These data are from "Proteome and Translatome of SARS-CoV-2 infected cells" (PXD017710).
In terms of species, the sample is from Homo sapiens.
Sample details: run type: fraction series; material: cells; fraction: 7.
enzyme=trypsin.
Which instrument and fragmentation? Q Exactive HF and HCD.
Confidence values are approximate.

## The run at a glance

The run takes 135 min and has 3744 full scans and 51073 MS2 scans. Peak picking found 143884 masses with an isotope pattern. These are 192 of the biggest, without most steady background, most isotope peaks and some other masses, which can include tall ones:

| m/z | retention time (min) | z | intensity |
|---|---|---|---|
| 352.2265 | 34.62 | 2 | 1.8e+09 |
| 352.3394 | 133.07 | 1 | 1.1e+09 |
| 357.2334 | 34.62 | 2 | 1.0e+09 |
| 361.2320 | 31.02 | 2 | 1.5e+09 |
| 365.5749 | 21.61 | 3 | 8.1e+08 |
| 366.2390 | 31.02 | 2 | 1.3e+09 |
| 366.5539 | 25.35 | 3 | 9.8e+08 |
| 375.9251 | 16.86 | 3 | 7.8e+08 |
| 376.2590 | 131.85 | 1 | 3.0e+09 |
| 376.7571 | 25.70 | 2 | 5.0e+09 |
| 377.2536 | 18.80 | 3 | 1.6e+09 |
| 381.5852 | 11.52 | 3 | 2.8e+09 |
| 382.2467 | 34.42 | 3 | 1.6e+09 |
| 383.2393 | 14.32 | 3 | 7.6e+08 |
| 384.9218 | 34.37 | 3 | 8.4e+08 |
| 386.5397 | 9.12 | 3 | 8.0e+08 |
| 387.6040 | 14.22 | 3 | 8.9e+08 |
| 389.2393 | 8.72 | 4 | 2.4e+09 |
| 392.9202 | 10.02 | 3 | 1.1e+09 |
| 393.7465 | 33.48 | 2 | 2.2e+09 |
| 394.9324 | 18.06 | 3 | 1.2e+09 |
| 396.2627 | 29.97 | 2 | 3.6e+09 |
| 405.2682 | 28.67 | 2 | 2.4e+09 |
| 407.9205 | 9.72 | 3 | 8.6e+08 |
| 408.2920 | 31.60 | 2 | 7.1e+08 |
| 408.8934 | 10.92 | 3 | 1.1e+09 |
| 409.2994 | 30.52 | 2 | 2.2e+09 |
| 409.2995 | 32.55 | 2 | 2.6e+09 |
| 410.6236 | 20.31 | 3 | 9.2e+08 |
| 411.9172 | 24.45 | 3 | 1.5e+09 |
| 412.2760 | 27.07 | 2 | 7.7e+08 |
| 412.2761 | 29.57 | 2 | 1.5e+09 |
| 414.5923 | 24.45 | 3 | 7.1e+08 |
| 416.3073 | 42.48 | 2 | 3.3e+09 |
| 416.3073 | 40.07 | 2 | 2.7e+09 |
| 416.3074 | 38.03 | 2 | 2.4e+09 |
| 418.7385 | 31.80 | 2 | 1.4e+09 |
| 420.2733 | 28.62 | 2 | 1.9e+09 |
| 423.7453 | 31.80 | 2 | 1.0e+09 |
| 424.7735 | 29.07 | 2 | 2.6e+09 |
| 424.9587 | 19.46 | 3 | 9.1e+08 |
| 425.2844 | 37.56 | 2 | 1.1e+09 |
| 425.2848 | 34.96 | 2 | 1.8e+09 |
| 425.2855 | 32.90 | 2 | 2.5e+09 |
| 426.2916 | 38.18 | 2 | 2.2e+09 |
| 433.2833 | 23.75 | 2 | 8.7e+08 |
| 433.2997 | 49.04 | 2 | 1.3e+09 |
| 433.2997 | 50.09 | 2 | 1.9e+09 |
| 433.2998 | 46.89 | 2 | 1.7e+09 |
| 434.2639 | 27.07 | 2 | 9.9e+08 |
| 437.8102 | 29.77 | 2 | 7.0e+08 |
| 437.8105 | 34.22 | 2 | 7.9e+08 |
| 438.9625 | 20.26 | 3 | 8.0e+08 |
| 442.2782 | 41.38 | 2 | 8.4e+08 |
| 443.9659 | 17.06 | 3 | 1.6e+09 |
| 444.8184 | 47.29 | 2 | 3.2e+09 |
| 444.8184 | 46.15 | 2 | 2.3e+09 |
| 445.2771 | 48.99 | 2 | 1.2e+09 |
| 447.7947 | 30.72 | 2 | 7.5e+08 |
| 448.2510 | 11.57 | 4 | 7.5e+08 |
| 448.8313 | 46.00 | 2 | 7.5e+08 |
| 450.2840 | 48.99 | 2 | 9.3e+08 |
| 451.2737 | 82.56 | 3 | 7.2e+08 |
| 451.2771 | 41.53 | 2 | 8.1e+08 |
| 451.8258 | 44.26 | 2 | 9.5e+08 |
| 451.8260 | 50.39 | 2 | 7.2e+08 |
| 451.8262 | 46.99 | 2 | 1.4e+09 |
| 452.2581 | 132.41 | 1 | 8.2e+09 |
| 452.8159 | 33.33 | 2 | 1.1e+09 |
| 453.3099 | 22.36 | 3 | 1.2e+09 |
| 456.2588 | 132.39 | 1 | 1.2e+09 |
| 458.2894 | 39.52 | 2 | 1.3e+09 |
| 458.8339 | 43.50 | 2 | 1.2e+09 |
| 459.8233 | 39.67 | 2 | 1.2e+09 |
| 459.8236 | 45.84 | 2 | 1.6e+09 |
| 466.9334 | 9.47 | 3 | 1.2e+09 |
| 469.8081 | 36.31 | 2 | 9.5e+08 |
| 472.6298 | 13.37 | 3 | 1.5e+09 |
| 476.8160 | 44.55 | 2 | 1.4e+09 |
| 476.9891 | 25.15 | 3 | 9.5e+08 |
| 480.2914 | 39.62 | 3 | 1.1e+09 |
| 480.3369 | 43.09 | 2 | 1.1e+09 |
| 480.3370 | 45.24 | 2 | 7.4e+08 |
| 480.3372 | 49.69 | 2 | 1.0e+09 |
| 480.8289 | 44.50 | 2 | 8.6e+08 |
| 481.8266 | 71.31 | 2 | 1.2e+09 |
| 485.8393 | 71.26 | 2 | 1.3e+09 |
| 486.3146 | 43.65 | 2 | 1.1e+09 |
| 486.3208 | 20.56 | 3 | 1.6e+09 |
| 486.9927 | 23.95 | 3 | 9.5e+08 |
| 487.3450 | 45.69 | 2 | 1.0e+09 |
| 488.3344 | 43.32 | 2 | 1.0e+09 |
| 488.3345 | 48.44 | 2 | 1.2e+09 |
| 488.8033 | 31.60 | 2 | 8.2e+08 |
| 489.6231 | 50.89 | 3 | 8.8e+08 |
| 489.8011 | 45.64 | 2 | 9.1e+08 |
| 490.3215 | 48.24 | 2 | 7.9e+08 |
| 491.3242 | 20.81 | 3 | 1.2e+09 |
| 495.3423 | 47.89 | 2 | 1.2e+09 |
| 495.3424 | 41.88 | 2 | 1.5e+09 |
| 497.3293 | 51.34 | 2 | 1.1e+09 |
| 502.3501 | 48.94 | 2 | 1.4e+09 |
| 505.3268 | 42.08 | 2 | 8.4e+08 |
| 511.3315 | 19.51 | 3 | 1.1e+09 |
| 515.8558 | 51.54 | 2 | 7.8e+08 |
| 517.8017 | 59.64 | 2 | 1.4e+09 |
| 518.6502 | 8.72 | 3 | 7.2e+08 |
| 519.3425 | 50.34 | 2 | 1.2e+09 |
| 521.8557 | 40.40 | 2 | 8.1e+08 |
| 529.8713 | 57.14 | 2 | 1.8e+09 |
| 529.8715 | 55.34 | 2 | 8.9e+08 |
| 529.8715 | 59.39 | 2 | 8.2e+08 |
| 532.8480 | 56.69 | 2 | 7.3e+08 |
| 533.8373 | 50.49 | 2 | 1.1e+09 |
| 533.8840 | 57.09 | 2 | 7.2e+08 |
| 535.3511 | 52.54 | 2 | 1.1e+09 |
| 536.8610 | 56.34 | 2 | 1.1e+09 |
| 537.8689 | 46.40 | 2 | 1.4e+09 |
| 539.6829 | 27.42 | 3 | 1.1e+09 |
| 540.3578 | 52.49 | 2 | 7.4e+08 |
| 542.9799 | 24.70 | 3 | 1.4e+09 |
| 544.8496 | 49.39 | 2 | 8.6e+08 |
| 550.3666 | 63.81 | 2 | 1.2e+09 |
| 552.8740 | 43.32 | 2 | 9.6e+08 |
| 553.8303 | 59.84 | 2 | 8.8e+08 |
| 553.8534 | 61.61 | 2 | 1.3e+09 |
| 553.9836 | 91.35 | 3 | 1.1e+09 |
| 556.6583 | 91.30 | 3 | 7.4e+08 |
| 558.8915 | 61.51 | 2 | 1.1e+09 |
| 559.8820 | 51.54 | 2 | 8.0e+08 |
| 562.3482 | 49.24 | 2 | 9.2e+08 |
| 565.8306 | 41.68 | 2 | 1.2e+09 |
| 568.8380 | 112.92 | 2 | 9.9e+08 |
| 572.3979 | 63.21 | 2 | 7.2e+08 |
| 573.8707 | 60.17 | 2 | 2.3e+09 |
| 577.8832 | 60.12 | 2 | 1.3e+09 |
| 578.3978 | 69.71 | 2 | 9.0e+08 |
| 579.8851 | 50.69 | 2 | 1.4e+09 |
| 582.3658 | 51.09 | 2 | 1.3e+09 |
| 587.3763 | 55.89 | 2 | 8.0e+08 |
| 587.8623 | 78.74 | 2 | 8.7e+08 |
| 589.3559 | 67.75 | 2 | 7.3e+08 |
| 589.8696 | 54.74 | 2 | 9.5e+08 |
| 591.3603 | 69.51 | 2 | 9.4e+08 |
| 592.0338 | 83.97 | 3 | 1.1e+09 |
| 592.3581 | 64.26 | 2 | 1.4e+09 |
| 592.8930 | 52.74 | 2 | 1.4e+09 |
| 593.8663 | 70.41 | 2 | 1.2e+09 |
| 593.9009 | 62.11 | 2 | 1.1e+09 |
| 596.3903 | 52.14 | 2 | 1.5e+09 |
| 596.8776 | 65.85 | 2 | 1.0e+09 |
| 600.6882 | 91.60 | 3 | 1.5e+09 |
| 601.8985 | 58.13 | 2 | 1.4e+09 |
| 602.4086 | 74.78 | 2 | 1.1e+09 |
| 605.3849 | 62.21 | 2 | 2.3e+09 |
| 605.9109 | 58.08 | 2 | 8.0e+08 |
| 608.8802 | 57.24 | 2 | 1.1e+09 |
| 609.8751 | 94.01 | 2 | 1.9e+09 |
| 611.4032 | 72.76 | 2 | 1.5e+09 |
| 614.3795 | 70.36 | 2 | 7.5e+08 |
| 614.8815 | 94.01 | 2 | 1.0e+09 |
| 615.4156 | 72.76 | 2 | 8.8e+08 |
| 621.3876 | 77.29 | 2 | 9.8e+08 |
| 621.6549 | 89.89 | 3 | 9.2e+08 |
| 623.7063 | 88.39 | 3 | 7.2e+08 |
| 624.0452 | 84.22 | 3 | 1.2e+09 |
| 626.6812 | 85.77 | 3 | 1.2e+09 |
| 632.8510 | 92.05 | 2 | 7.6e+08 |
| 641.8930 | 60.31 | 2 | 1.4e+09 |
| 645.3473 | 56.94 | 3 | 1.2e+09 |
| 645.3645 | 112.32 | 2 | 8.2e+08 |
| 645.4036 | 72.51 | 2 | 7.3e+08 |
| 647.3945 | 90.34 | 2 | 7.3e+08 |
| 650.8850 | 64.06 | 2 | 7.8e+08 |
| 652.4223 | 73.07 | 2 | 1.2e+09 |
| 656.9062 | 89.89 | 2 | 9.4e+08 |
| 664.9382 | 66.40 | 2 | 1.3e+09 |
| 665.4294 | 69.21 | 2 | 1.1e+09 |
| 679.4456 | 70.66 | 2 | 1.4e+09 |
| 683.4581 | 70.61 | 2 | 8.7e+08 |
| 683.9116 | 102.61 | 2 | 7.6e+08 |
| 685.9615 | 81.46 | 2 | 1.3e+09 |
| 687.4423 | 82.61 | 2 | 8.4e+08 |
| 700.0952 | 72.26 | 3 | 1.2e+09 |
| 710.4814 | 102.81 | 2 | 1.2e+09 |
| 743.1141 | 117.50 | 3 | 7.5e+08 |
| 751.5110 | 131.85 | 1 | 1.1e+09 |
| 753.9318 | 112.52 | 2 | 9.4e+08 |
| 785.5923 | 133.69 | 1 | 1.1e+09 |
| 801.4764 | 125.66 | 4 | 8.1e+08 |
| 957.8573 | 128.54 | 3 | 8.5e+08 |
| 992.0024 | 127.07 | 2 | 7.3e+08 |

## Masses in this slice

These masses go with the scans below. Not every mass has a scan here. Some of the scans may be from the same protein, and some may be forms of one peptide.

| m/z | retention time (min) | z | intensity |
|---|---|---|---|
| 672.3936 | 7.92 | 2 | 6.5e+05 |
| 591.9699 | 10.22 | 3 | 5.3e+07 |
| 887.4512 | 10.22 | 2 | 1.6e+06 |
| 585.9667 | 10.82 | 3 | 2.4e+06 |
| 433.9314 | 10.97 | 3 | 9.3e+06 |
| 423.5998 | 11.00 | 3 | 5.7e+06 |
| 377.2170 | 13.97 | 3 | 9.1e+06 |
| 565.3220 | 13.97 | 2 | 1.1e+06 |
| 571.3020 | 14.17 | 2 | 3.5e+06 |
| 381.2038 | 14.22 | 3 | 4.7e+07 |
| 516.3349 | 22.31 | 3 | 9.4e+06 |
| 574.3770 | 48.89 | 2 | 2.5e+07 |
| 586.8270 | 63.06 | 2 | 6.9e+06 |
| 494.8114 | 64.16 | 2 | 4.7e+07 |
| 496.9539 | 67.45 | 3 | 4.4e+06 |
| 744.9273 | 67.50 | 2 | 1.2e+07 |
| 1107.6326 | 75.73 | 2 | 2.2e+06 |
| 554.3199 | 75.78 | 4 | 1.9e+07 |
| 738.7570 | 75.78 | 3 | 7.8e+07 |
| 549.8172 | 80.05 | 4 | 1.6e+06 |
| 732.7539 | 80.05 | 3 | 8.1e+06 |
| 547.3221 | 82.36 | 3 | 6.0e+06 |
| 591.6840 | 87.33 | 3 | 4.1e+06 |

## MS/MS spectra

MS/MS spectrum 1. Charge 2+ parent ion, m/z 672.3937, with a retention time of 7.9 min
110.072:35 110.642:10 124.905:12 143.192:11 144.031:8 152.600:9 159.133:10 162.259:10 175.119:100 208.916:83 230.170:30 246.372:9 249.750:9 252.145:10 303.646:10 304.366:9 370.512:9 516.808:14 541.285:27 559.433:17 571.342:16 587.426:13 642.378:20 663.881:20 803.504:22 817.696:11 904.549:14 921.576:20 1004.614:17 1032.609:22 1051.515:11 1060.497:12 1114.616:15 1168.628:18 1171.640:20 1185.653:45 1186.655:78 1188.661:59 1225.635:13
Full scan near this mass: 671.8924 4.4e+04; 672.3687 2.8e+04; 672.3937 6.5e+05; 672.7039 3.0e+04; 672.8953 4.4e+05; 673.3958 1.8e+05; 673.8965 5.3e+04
Putative peptide: (+229.16)-K(+229.16)SETQHR (confidence 95%)
From: SRSF protein kinase 1 (SRPK1, Q96SB4)
Peak labels:
y1 175.119
Imm-H 110.072
cleaved tag 230.170
y4 541.285
b5 1032.609
b3 803.504
precursor-NH3^2+ 663.881
a1 559.433
a5 1004.614
b5^2+ 516.808
b4 904.549
b1 587.426

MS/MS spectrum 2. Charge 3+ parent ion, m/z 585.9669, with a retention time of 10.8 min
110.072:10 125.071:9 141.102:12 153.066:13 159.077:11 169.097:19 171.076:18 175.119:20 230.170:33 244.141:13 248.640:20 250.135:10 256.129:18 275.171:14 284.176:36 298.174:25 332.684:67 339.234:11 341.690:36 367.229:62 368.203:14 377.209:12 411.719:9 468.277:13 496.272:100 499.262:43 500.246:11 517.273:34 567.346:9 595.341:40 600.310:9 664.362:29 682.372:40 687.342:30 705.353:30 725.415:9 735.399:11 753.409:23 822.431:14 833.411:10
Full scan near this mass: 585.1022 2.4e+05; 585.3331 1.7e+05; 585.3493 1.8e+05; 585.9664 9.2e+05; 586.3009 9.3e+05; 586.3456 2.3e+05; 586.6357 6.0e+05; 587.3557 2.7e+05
Putative peptide: (+229.16)-HEVSAS(-18.01)TQSTPASSR (confidence 85%)
From: Spectrin beta chain, non-erythrocytic 1 (SPTBN1, Q01082)
Peak labels:
b2 496.272
b4-H2O^2+ 332.684
b1 367.229
y5-H2O 499.262
b3 595.341
b4 682.372
b4^2+ 341.690
y5 517.273
cleaved tag 230.170
y7-H2O 687.342
y7 705.353
b4-H2O 664.362
b3^2+ 298.174
b5 753.409
y1 175.119
b2^2+ 248.640
int PA 169.097
int PAS 256.129
int S(-18.01)T 171.076
b5-H2O^2+ 368.203
b6 822.431
y2-H2O 244.141
a2 468.277
int S(-18.01)T-H2O 153.066
int PA-CO 141.102
b5^2+ 377.209
a1 339.234
b5-H2O 735.399
int SA 159.077
y5-NH3 500.246
Imm-H 110.072
y5-H2O^2+ 250.135
y8 833.411
a5 725.415
a3 567.346
b6^2+ 411.719
y6-H2O 600.310

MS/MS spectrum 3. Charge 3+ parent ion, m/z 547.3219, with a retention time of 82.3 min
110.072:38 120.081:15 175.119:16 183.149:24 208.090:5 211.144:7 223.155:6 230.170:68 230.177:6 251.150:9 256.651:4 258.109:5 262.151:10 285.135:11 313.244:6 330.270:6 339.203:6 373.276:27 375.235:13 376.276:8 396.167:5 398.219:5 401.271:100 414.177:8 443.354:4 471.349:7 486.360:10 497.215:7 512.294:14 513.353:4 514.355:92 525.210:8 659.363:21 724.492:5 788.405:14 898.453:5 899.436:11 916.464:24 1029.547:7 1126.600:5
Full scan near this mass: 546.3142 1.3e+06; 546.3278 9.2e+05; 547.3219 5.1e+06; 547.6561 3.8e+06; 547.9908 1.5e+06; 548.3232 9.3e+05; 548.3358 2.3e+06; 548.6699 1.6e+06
Putative peptide: unassigned

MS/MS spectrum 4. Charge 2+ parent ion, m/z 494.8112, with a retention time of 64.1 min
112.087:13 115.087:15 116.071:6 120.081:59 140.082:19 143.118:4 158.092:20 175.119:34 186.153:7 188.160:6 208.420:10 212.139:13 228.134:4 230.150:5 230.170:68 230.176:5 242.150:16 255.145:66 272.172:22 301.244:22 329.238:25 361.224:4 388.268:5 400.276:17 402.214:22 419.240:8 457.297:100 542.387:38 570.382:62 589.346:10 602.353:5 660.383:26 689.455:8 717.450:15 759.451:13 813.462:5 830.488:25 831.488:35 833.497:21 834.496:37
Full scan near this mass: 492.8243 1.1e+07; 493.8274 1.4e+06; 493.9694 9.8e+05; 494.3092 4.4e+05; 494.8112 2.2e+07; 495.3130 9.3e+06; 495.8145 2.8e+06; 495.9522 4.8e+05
Putative peptide: (+229.16)-VAGIFPR (confidence 99%)
From: Putative lipid scramblase CLPTM1 (CLPTM1, O96005)
Peak labels:
b3 457.297
cleaved tag 230.170
y2-NH3 255.145
b4 570.382
Imm-F 120.081
a4 542.387
y1 175.119
y6 660.383
b1 329.238
y3-NH3 402.214
y2 272.172
a1 301.244
y1-NH3 158.092
b2 400.276
int AGI 242.150
b5 717.450
Imm-R-NH3 112.087
y5 589.346
y3 419.240
a5 689.455

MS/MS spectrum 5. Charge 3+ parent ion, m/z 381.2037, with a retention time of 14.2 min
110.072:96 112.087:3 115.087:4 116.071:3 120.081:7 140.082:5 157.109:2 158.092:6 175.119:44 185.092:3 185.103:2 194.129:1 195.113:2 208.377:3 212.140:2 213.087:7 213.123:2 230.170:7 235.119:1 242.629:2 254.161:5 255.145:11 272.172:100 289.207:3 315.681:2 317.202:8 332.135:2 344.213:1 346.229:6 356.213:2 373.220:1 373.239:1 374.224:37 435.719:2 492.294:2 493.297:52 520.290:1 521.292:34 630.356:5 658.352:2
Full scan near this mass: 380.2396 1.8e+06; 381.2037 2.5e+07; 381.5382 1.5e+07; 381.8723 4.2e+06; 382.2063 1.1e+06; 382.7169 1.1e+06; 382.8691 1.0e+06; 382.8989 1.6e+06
Putative peptide: (+229.16)-SGFHPDPR (confidence 99%)
From: Putative lipid scramblase CLPTM1 (CLPTM1, O96005)
Peak labels:
y2 272.172
Imm-H 110.072
a3 493.297
y1 175.119
b2 374.224
b3 521.292
y2-NH3 255.145
b1 317.202
Imm-F 120.081
cleaved tag 230.170
int PD 213.087
y1-NH3 158.092
a2 346.229
y2-H2O 254.161
a4 630.356
int PD-CO 185.092
a1 289.207
Imm-R-NH3 112.087
y1-H2O 157.109
b4 658.352
b6^2+ 435.719
b2-H2O 356.213
y4^2+ 242.629
int HP 235.119

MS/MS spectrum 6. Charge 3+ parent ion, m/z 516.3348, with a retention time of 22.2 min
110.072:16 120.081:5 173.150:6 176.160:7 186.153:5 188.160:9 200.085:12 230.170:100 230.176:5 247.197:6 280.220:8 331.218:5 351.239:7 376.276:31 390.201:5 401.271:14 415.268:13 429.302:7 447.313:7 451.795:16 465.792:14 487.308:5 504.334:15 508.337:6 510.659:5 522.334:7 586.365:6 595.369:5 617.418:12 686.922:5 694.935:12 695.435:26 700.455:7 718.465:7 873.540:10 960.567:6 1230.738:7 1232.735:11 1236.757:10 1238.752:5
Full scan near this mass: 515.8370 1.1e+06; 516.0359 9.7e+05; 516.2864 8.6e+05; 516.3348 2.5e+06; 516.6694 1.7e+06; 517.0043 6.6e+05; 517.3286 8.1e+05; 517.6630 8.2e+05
Putative peptide: (+229.16)-K(+229.16)NQTLQK(+229.16) (confidence 99%)
From: Spectrin beta chain, non-erythrocytic 1 (SPTBN1, Q01082) (or a close relative)
Peak labels:
cleaved tag 230.170
y1 376.276
y2 504.334
b4^2+ 465.792
b3^2+ 415.268
y3 617.418
y4 718.465
y4-H2O 700.455
b2^2+ 351.239
b5^2+ 522.334
b6^2+ 586.365
y6 960.567
y2-NH3 487.308
precursor-NH3^3+ 510.659

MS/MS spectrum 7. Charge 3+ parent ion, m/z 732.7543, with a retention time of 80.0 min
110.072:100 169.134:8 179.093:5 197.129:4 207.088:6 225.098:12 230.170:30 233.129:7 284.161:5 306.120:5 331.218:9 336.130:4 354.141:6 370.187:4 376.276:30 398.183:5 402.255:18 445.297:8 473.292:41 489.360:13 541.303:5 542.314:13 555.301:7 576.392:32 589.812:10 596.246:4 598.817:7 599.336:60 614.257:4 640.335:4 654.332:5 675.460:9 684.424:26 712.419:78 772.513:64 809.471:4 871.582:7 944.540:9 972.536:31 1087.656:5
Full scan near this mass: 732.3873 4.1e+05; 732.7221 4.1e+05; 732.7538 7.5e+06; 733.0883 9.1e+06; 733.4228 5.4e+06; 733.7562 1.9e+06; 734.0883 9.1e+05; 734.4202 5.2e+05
Putative peptide: (+229.16)-TAAS(-18.01)GIPYHSEVPVSLK(+229.16) (confidence 90%)
From: Spectrin beta chain, non-erythrocytic 1 (SPTBN1, Q01082)
Peak labels:
Imm-H 110.072
b6 712.419
y5 772.513
b5 599.336
b3 473.292
y3 576.392
b8 972.536
y1 376.276
cleaved tag 230.170
a6 684.424
b2 402.255
b4 542.314
y2 489.360
int HS 225.098
b10-H2O^2+ 589.812
a8 944.540
y4 675.460
b1 331.218
int VP-CO 169.134
a3 445.297
b10^2+ 598.817
b9^2+ 555.301
y6 871.582
int HS-H2O 207.088
int HSE 354.141
b11-H2O^2+ 654.332
int PVS 284.161
int PYH 398.183
y8 1087.656
int HSE-H2O 336.130
b7 809.471
int VP 197.129
int PYHSE 614.257

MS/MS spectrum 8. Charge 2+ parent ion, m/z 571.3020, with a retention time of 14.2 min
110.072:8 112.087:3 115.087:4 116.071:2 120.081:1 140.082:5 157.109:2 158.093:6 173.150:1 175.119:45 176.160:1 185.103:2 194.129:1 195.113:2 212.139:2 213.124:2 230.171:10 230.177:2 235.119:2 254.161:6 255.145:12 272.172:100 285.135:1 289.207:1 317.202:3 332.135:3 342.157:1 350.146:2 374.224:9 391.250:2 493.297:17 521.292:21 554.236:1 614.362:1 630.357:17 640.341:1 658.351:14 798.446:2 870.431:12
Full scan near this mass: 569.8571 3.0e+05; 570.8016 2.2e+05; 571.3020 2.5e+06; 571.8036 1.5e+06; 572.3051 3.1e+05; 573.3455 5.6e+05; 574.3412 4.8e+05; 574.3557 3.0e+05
The same neutral mass as scan 5, in a different charge state and at about the same time. Recurring here: scan 5's b1, b2, b3, b4, y1 and y2.
Putative peptide: (+229.16)-SGFHPDPR (confidence 99%)
From: Putative lipid scramblase CLPTM1 (CLPTM1, O96005)
Peak labels:
y2 272.172
y1 175.119
b3 521.292
a3 493.297
a4 630.357
b4 658.351
b6 870.431
y2-NH3 255.145
cleaved tag 230.171
b2 374.224
Imm-H 110.072
y2-H2O 254.161
y1-NH3 158.093
b1 317.202
Imm-R-NH3 112.087
y1-H2O 157.109
int HPD 350.146
int HP 235.119
a1 289.207
b4-H2O 640.341
int FH 285.135
Imm-F 120.081
int GFH 342.157

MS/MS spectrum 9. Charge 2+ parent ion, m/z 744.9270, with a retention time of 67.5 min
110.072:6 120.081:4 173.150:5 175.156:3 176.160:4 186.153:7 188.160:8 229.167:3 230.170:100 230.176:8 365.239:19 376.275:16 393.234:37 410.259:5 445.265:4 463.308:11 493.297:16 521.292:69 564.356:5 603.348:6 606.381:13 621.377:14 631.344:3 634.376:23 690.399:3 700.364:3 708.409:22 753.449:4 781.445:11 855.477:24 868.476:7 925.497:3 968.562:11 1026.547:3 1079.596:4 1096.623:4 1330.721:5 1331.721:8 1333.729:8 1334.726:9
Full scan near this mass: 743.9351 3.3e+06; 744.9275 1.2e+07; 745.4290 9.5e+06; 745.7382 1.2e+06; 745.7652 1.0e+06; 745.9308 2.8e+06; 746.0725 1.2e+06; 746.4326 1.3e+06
Putative peptide: (+229.16)-YQIFSGTSK(+229.16) (confidence 99%)
From: N-myc-interactor (NMI, Q13287)
Peak labels:
cleaved tag 230.170
b2 521.292
b1 393.234
y6 855.477
b3 634.376
y5 708.409
a1 365.239
y1 376.275
a2 493.297
y4 621.377
a3 606.381
y2 463.308
b4 781.445
y7 968.562
b5 868.476
y3 564.356
Imm-F 120.081
y8 1096.623
y8-NH3 1079.596
a4 753.449
b7 1026.547
y5-H2O 690.399
b6 925.497

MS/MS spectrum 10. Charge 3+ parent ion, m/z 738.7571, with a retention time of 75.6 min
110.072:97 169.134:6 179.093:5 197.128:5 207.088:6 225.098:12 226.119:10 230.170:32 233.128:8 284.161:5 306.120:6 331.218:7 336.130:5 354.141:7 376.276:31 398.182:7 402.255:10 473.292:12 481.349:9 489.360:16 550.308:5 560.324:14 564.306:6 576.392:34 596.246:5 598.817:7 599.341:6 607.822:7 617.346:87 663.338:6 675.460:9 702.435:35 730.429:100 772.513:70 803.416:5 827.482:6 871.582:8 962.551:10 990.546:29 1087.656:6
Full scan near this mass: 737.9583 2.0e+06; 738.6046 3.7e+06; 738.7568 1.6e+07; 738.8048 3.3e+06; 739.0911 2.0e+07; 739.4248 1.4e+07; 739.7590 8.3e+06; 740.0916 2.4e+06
Against scan 7, the neutral mass is about 18.01 Da heavier. Recurring here: that scan's b3, y1, y2, y3, y4, y5, y6 and y8. Shifted by that mass: scan 7's b4 to 560.324, b5 to 617.346, b6 to 730.429, b7 to 827.482, b8 to 990.546.
Putative peptide: (+229.16)-TAASGIPYHSEVPVSLK(+229.16) (confidence 99%)
From: Spectrin beta chain, non-erythrocytic 1 (SPTBN1, Q01082)
Peak labels:
b6 730.429
Imm-H 110.072
b5 617.346
y5 772.513
a6 702.435
y3 576.392
cleaved tag 230.170
y1 376.276
b8 990.546
y2 489.360
b4 560.324
int HS 225.098
b3 473.292
a8 962.551
b2 402.255
y4 675.460
y6 871.582
b10^2+ 607.822
int PYH 398.182
b1 331.218
int HSE 354.141
b10-H2O^2+ 598.817
int VP-CO 169.134
int HS-H2O 207.088
b7 827.482
b9^2+ 564.306
y8 1087.656
b11-H2O^2+ 663.338
b5-H2O 599.341
int HSE-H2O 336.130
int VP 197.128
int PVS 284.161

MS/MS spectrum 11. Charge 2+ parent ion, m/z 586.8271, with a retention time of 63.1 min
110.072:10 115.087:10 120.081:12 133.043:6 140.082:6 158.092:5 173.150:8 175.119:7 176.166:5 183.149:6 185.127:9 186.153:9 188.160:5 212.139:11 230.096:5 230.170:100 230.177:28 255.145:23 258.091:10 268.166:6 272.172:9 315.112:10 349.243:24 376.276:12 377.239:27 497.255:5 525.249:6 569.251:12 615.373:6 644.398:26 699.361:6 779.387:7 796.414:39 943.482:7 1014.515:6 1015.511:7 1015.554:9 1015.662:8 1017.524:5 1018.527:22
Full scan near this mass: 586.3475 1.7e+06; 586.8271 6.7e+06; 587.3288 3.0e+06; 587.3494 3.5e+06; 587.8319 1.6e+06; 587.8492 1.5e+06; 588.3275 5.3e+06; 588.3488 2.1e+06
Putative peptide: (+229.16)-FPLGPC(+57.02)PR (confidence 99%)
From: Lysosomal acid phosphatase (ACP2, P11117)
Peak labels:
cleaved tag 230.170
y7 796.414
b1 377.239
b4 644.398
a1 349.243
y2-NH3 255.145
y5-NH3 569.251
Imm-F 120.081
int GPC(+57.02) 315.112
y2 272.172
y7-NH3 779.387
y1 175.119
int PLGPC(+57.02) 525.249
int PLG 268.166
y6 699.361
Imm-C(cam) 133.043
y1-NH3 158.092

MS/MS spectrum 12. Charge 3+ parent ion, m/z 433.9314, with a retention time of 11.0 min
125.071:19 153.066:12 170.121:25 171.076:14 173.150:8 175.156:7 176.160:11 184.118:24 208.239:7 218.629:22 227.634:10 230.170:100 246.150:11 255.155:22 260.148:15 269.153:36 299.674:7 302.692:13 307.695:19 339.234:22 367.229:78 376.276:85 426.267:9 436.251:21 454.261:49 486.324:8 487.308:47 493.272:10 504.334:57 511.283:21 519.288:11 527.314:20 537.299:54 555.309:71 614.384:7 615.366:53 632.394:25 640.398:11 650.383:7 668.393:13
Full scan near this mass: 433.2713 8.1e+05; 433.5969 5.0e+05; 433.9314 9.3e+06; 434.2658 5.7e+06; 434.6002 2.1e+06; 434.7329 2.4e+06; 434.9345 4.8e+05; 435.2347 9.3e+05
Putative peptide: (+229.16)-HSTIQQK(+229.16) (confidence 99%)
From: Arf-GAP with coiled-coil, ANK repeat and PH domain-containing protein 2 (ACAP2, Q15057)
Peak labels:
cleaved tag 230.170
y1 376.276
b1 367.229
b3 555.309
y2 504.334
b3-H2O 537.299
y3-NH3 615.366
b2 454.261
y2-NH3 487.308
b3-H2O^2+ 269.153
y3 632.394
b1^2+ 184.118
a1 339.234
b2-H2O^2+ 218.629
b2-H2O 436.251
a3 527.314
b4 668.393
a4 640.398
b2^2+ 227.634
a2 426.267
y2-H2O 486.324
b4-H2O 650.383
y3-H2O 614.384

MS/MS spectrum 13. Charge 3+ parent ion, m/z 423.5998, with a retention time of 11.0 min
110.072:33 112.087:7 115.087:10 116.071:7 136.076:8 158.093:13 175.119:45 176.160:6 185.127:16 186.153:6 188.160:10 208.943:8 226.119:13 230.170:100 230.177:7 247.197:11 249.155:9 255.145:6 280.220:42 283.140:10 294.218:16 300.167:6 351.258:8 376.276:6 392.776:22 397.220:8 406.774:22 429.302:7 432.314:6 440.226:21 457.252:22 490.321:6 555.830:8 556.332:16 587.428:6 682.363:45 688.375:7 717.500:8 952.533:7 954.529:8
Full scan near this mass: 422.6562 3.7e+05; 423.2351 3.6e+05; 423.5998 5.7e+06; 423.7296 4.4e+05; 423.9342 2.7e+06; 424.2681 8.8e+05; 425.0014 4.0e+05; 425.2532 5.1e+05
Putative peptide: (+229.16)-K(+229.16)PQPGQR (confidence 85%)
From: Arf-GAP with coiled-coil, ANK repeat and PH domain-containing protein 2 (ACAP2, Q15057)
Peak labels:
cleaved tag 230.170
y1 175.119
y6 682.363
y4 457.252
b3^2+ 406.774
y4-NH3 440.226
b1^2+ 294.218
y1-NH3 158.093
int QPG 283.140
Imm-R-NH3 112.087
b1 587.428

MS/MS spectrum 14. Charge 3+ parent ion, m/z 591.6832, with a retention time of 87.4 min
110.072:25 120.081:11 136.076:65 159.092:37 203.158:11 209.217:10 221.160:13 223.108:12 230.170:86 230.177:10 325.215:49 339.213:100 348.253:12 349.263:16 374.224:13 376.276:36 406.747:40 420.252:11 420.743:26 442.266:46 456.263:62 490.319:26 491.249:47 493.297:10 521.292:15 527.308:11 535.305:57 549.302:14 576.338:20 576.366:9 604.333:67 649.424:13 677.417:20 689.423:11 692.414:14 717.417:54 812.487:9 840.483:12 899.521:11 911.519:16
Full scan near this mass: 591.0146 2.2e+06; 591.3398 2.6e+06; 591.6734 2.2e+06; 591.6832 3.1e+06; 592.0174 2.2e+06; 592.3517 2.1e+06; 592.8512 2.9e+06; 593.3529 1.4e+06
Putative peptide: none found

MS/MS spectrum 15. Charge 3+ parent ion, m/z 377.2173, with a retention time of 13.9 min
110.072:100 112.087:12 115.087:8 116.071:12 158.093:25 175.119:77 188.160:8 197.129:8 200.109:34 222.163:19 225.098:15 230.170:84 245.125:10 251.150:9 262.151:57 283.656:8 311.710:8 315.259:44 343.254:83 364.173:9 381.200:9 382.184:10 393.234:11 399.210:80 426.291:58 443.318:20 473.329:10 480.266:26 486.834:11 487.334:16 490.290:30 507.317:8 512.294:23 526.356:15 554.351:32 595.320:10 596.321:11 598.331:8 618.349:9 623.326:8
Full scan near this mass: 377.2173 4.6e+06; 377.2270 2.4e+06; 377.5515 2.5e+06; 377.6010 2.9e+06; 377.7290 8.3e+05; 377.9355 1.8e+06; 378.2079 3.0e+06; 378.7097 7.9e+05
Putative peptide: (+229.16)-IM(+15.99)QIHSR (confidence 99%)
From: 26S proteasome regulatory subunit 6A (PSMC3, P17980)
Peak labels:
Imm-H 110.072
cleaved tag 230.170
b1 343.254
y3 399.210
y1 175.119
b2-CH4SO 426.291
y2 262.151
a1 315.259
y3^2+ 200.109
b3-CH4SO 554.351
b2 490.290
y1-NH3 158.093
y4 512.294
int HS 225.098
Imm-R-NH3 112.087
y2-NH3 245.125
y3-NH3 382.184
y3-H2O 381.200
b3 618.349
int IH 251.150
y5-NH3 623.326

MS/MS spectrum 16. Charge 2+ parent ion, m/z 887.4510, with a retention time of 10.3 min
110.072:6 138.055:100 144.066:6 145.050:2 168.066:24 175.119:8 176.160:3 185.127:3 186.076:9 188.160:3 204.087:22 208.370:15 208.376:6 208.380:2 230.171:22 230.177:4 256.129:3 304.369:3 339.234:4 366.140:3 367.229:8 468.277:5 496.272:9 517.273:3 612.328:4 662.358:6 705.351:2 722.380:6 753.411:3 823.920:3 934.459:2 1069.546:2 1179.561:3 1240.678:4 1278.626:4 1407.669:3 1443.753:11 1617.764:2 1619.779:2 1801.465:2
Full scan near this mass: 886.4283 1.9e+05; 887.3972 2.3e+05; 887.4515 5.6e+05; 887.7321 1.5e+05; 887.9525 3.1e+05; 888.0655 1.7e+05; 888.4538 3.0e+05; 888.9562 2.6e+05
Relative to scan 2, this peptide measures about 18.01 Da heavier. The peaks in common include scan 2's b1, b2, b5, y1, y5 and y7.
Putative peptide: (+229.16)-HEVSASTQSTPASSR (confidence 99%)
From: Spectrin beta chain, non-erythrocytic 1 (SPTBN1, Q01082)
Peak labels:
cleaved tag 230.171
b2 496.272
b1 367.229
y1 175.119
Imm-H 110.072
a2 468.277
a1 339.234
y13 1278.626
y12 1179.561
y5 517.273
y14 1407.669
b5 753.411
y9 934.459
y7 705.351
b8 1069.546

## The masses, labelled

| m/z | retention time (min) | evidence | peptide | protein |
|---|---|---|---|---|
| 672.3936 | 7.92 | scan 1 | (+229.16)-K(+229.16)SETQHR | SRPK1 |
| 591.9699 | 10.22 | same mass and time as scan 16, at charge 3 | (+229.16)-HEVSASTQSTPASSR | SPTBN1 |
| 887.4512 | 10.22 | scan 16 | (+229.16)-HEVSASTQSTPASSR | SPTBN1 |
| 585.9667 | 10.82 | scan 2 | (+229.16)-HEVSAS(-18.01)TQSTPASSR | SPTBN1 |
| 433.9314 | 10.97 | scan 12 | (+229.16)-HSTIQQK(+229.16) | ACAP2 |
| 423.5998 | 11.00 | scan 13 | (+229.16)-K(+229.16)PQPGQR | ACAP2 |
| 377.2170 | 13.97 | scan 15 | (+229.16)-IM(+15.99)QIHSR | PSMC3 |
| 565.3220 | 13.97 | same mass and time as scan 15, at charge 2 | (+229.16)-IM(+15.99)QIHSR | PSMC3 |
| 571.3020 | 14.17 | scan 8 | (+229.16)-SGFHPDPR | CLPTM1 |
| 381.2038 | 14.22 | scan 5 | (+229.16)-SGFHPDPR | CLPTM1 |
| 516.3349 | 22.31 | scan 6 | (+229.16)-K(+229.16)NQTLQK(+229.16) | SPTBN1 (or a close relative) |
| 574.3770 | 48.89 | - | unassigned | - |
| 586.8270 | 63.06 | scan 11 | (+229.16)-FPLGPC(+57.02)PR | ACP2 |
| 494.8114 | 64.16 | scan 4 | (+229.16)-VAGIFPR | CLPTM1 |
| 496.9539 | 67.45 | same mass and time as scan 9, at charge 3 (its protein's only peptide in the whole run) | (+229.16)-YQIFSGTSK(+229.16) | NMI (rests on one peptide) |
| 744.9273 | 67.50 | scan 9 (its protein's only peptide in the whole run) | (+229.16)-YQIFSGTSK(+229.16) | NMI (rests on one peptide) |
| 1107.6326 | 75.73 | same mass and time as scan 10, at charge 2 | (+229.16)-TAASGIPYHSEVPVSLK(+229.16) | SPTBN1 |
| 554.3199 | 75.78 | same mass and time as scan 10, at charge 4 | (+229.16)-TAASGIPYHSEVPVSLK(+229.16) | SPTBN1 |
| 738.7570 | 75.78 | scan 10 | (+229.16)-TAASGIPYHSEVPVSLK(+229.16) | SPTBN1 |
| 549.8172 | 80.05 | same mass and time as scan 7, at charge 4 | (+229.16)-TAAS(-18.01)GIPYHSEVPVSLK(+229.16) | SPTBN1 |
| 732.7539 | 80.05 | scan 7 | (+229.16)-TAAS(-18.01)GIPYHSEVPVSLK(+229.16) | SPTBN1 |
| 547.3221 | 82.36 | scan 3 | unassigned | - |
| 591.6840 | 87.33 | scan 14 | unassigned | - |

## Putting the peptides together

- Scans 2, 6, 7, 10 and 16: 3 peptides of Spectrin beta chain, non-erythrocytic 1 (SPTBN1, Q01082). These scans cover residues 1526-1532, 2242-2258 and 2311-2325 of its 2364 residues. 1 of the peptides could also come from a close relative.
- Scans 4, 5 and 8: 2 peptides of Putative lipid scramblase CLPTM1 (CLPTM1, O96005). These scans cover residues 173-180 and 448-454 of its 669 residues.
- Scans 12 and 13: 2 peptides of Arf-GAP with coiled-coil, ANK repeat and PH domain-containing protein 2 (ACAP2, Q15057). These scans cover residues 242-248 and 490-496 of its 778 residues.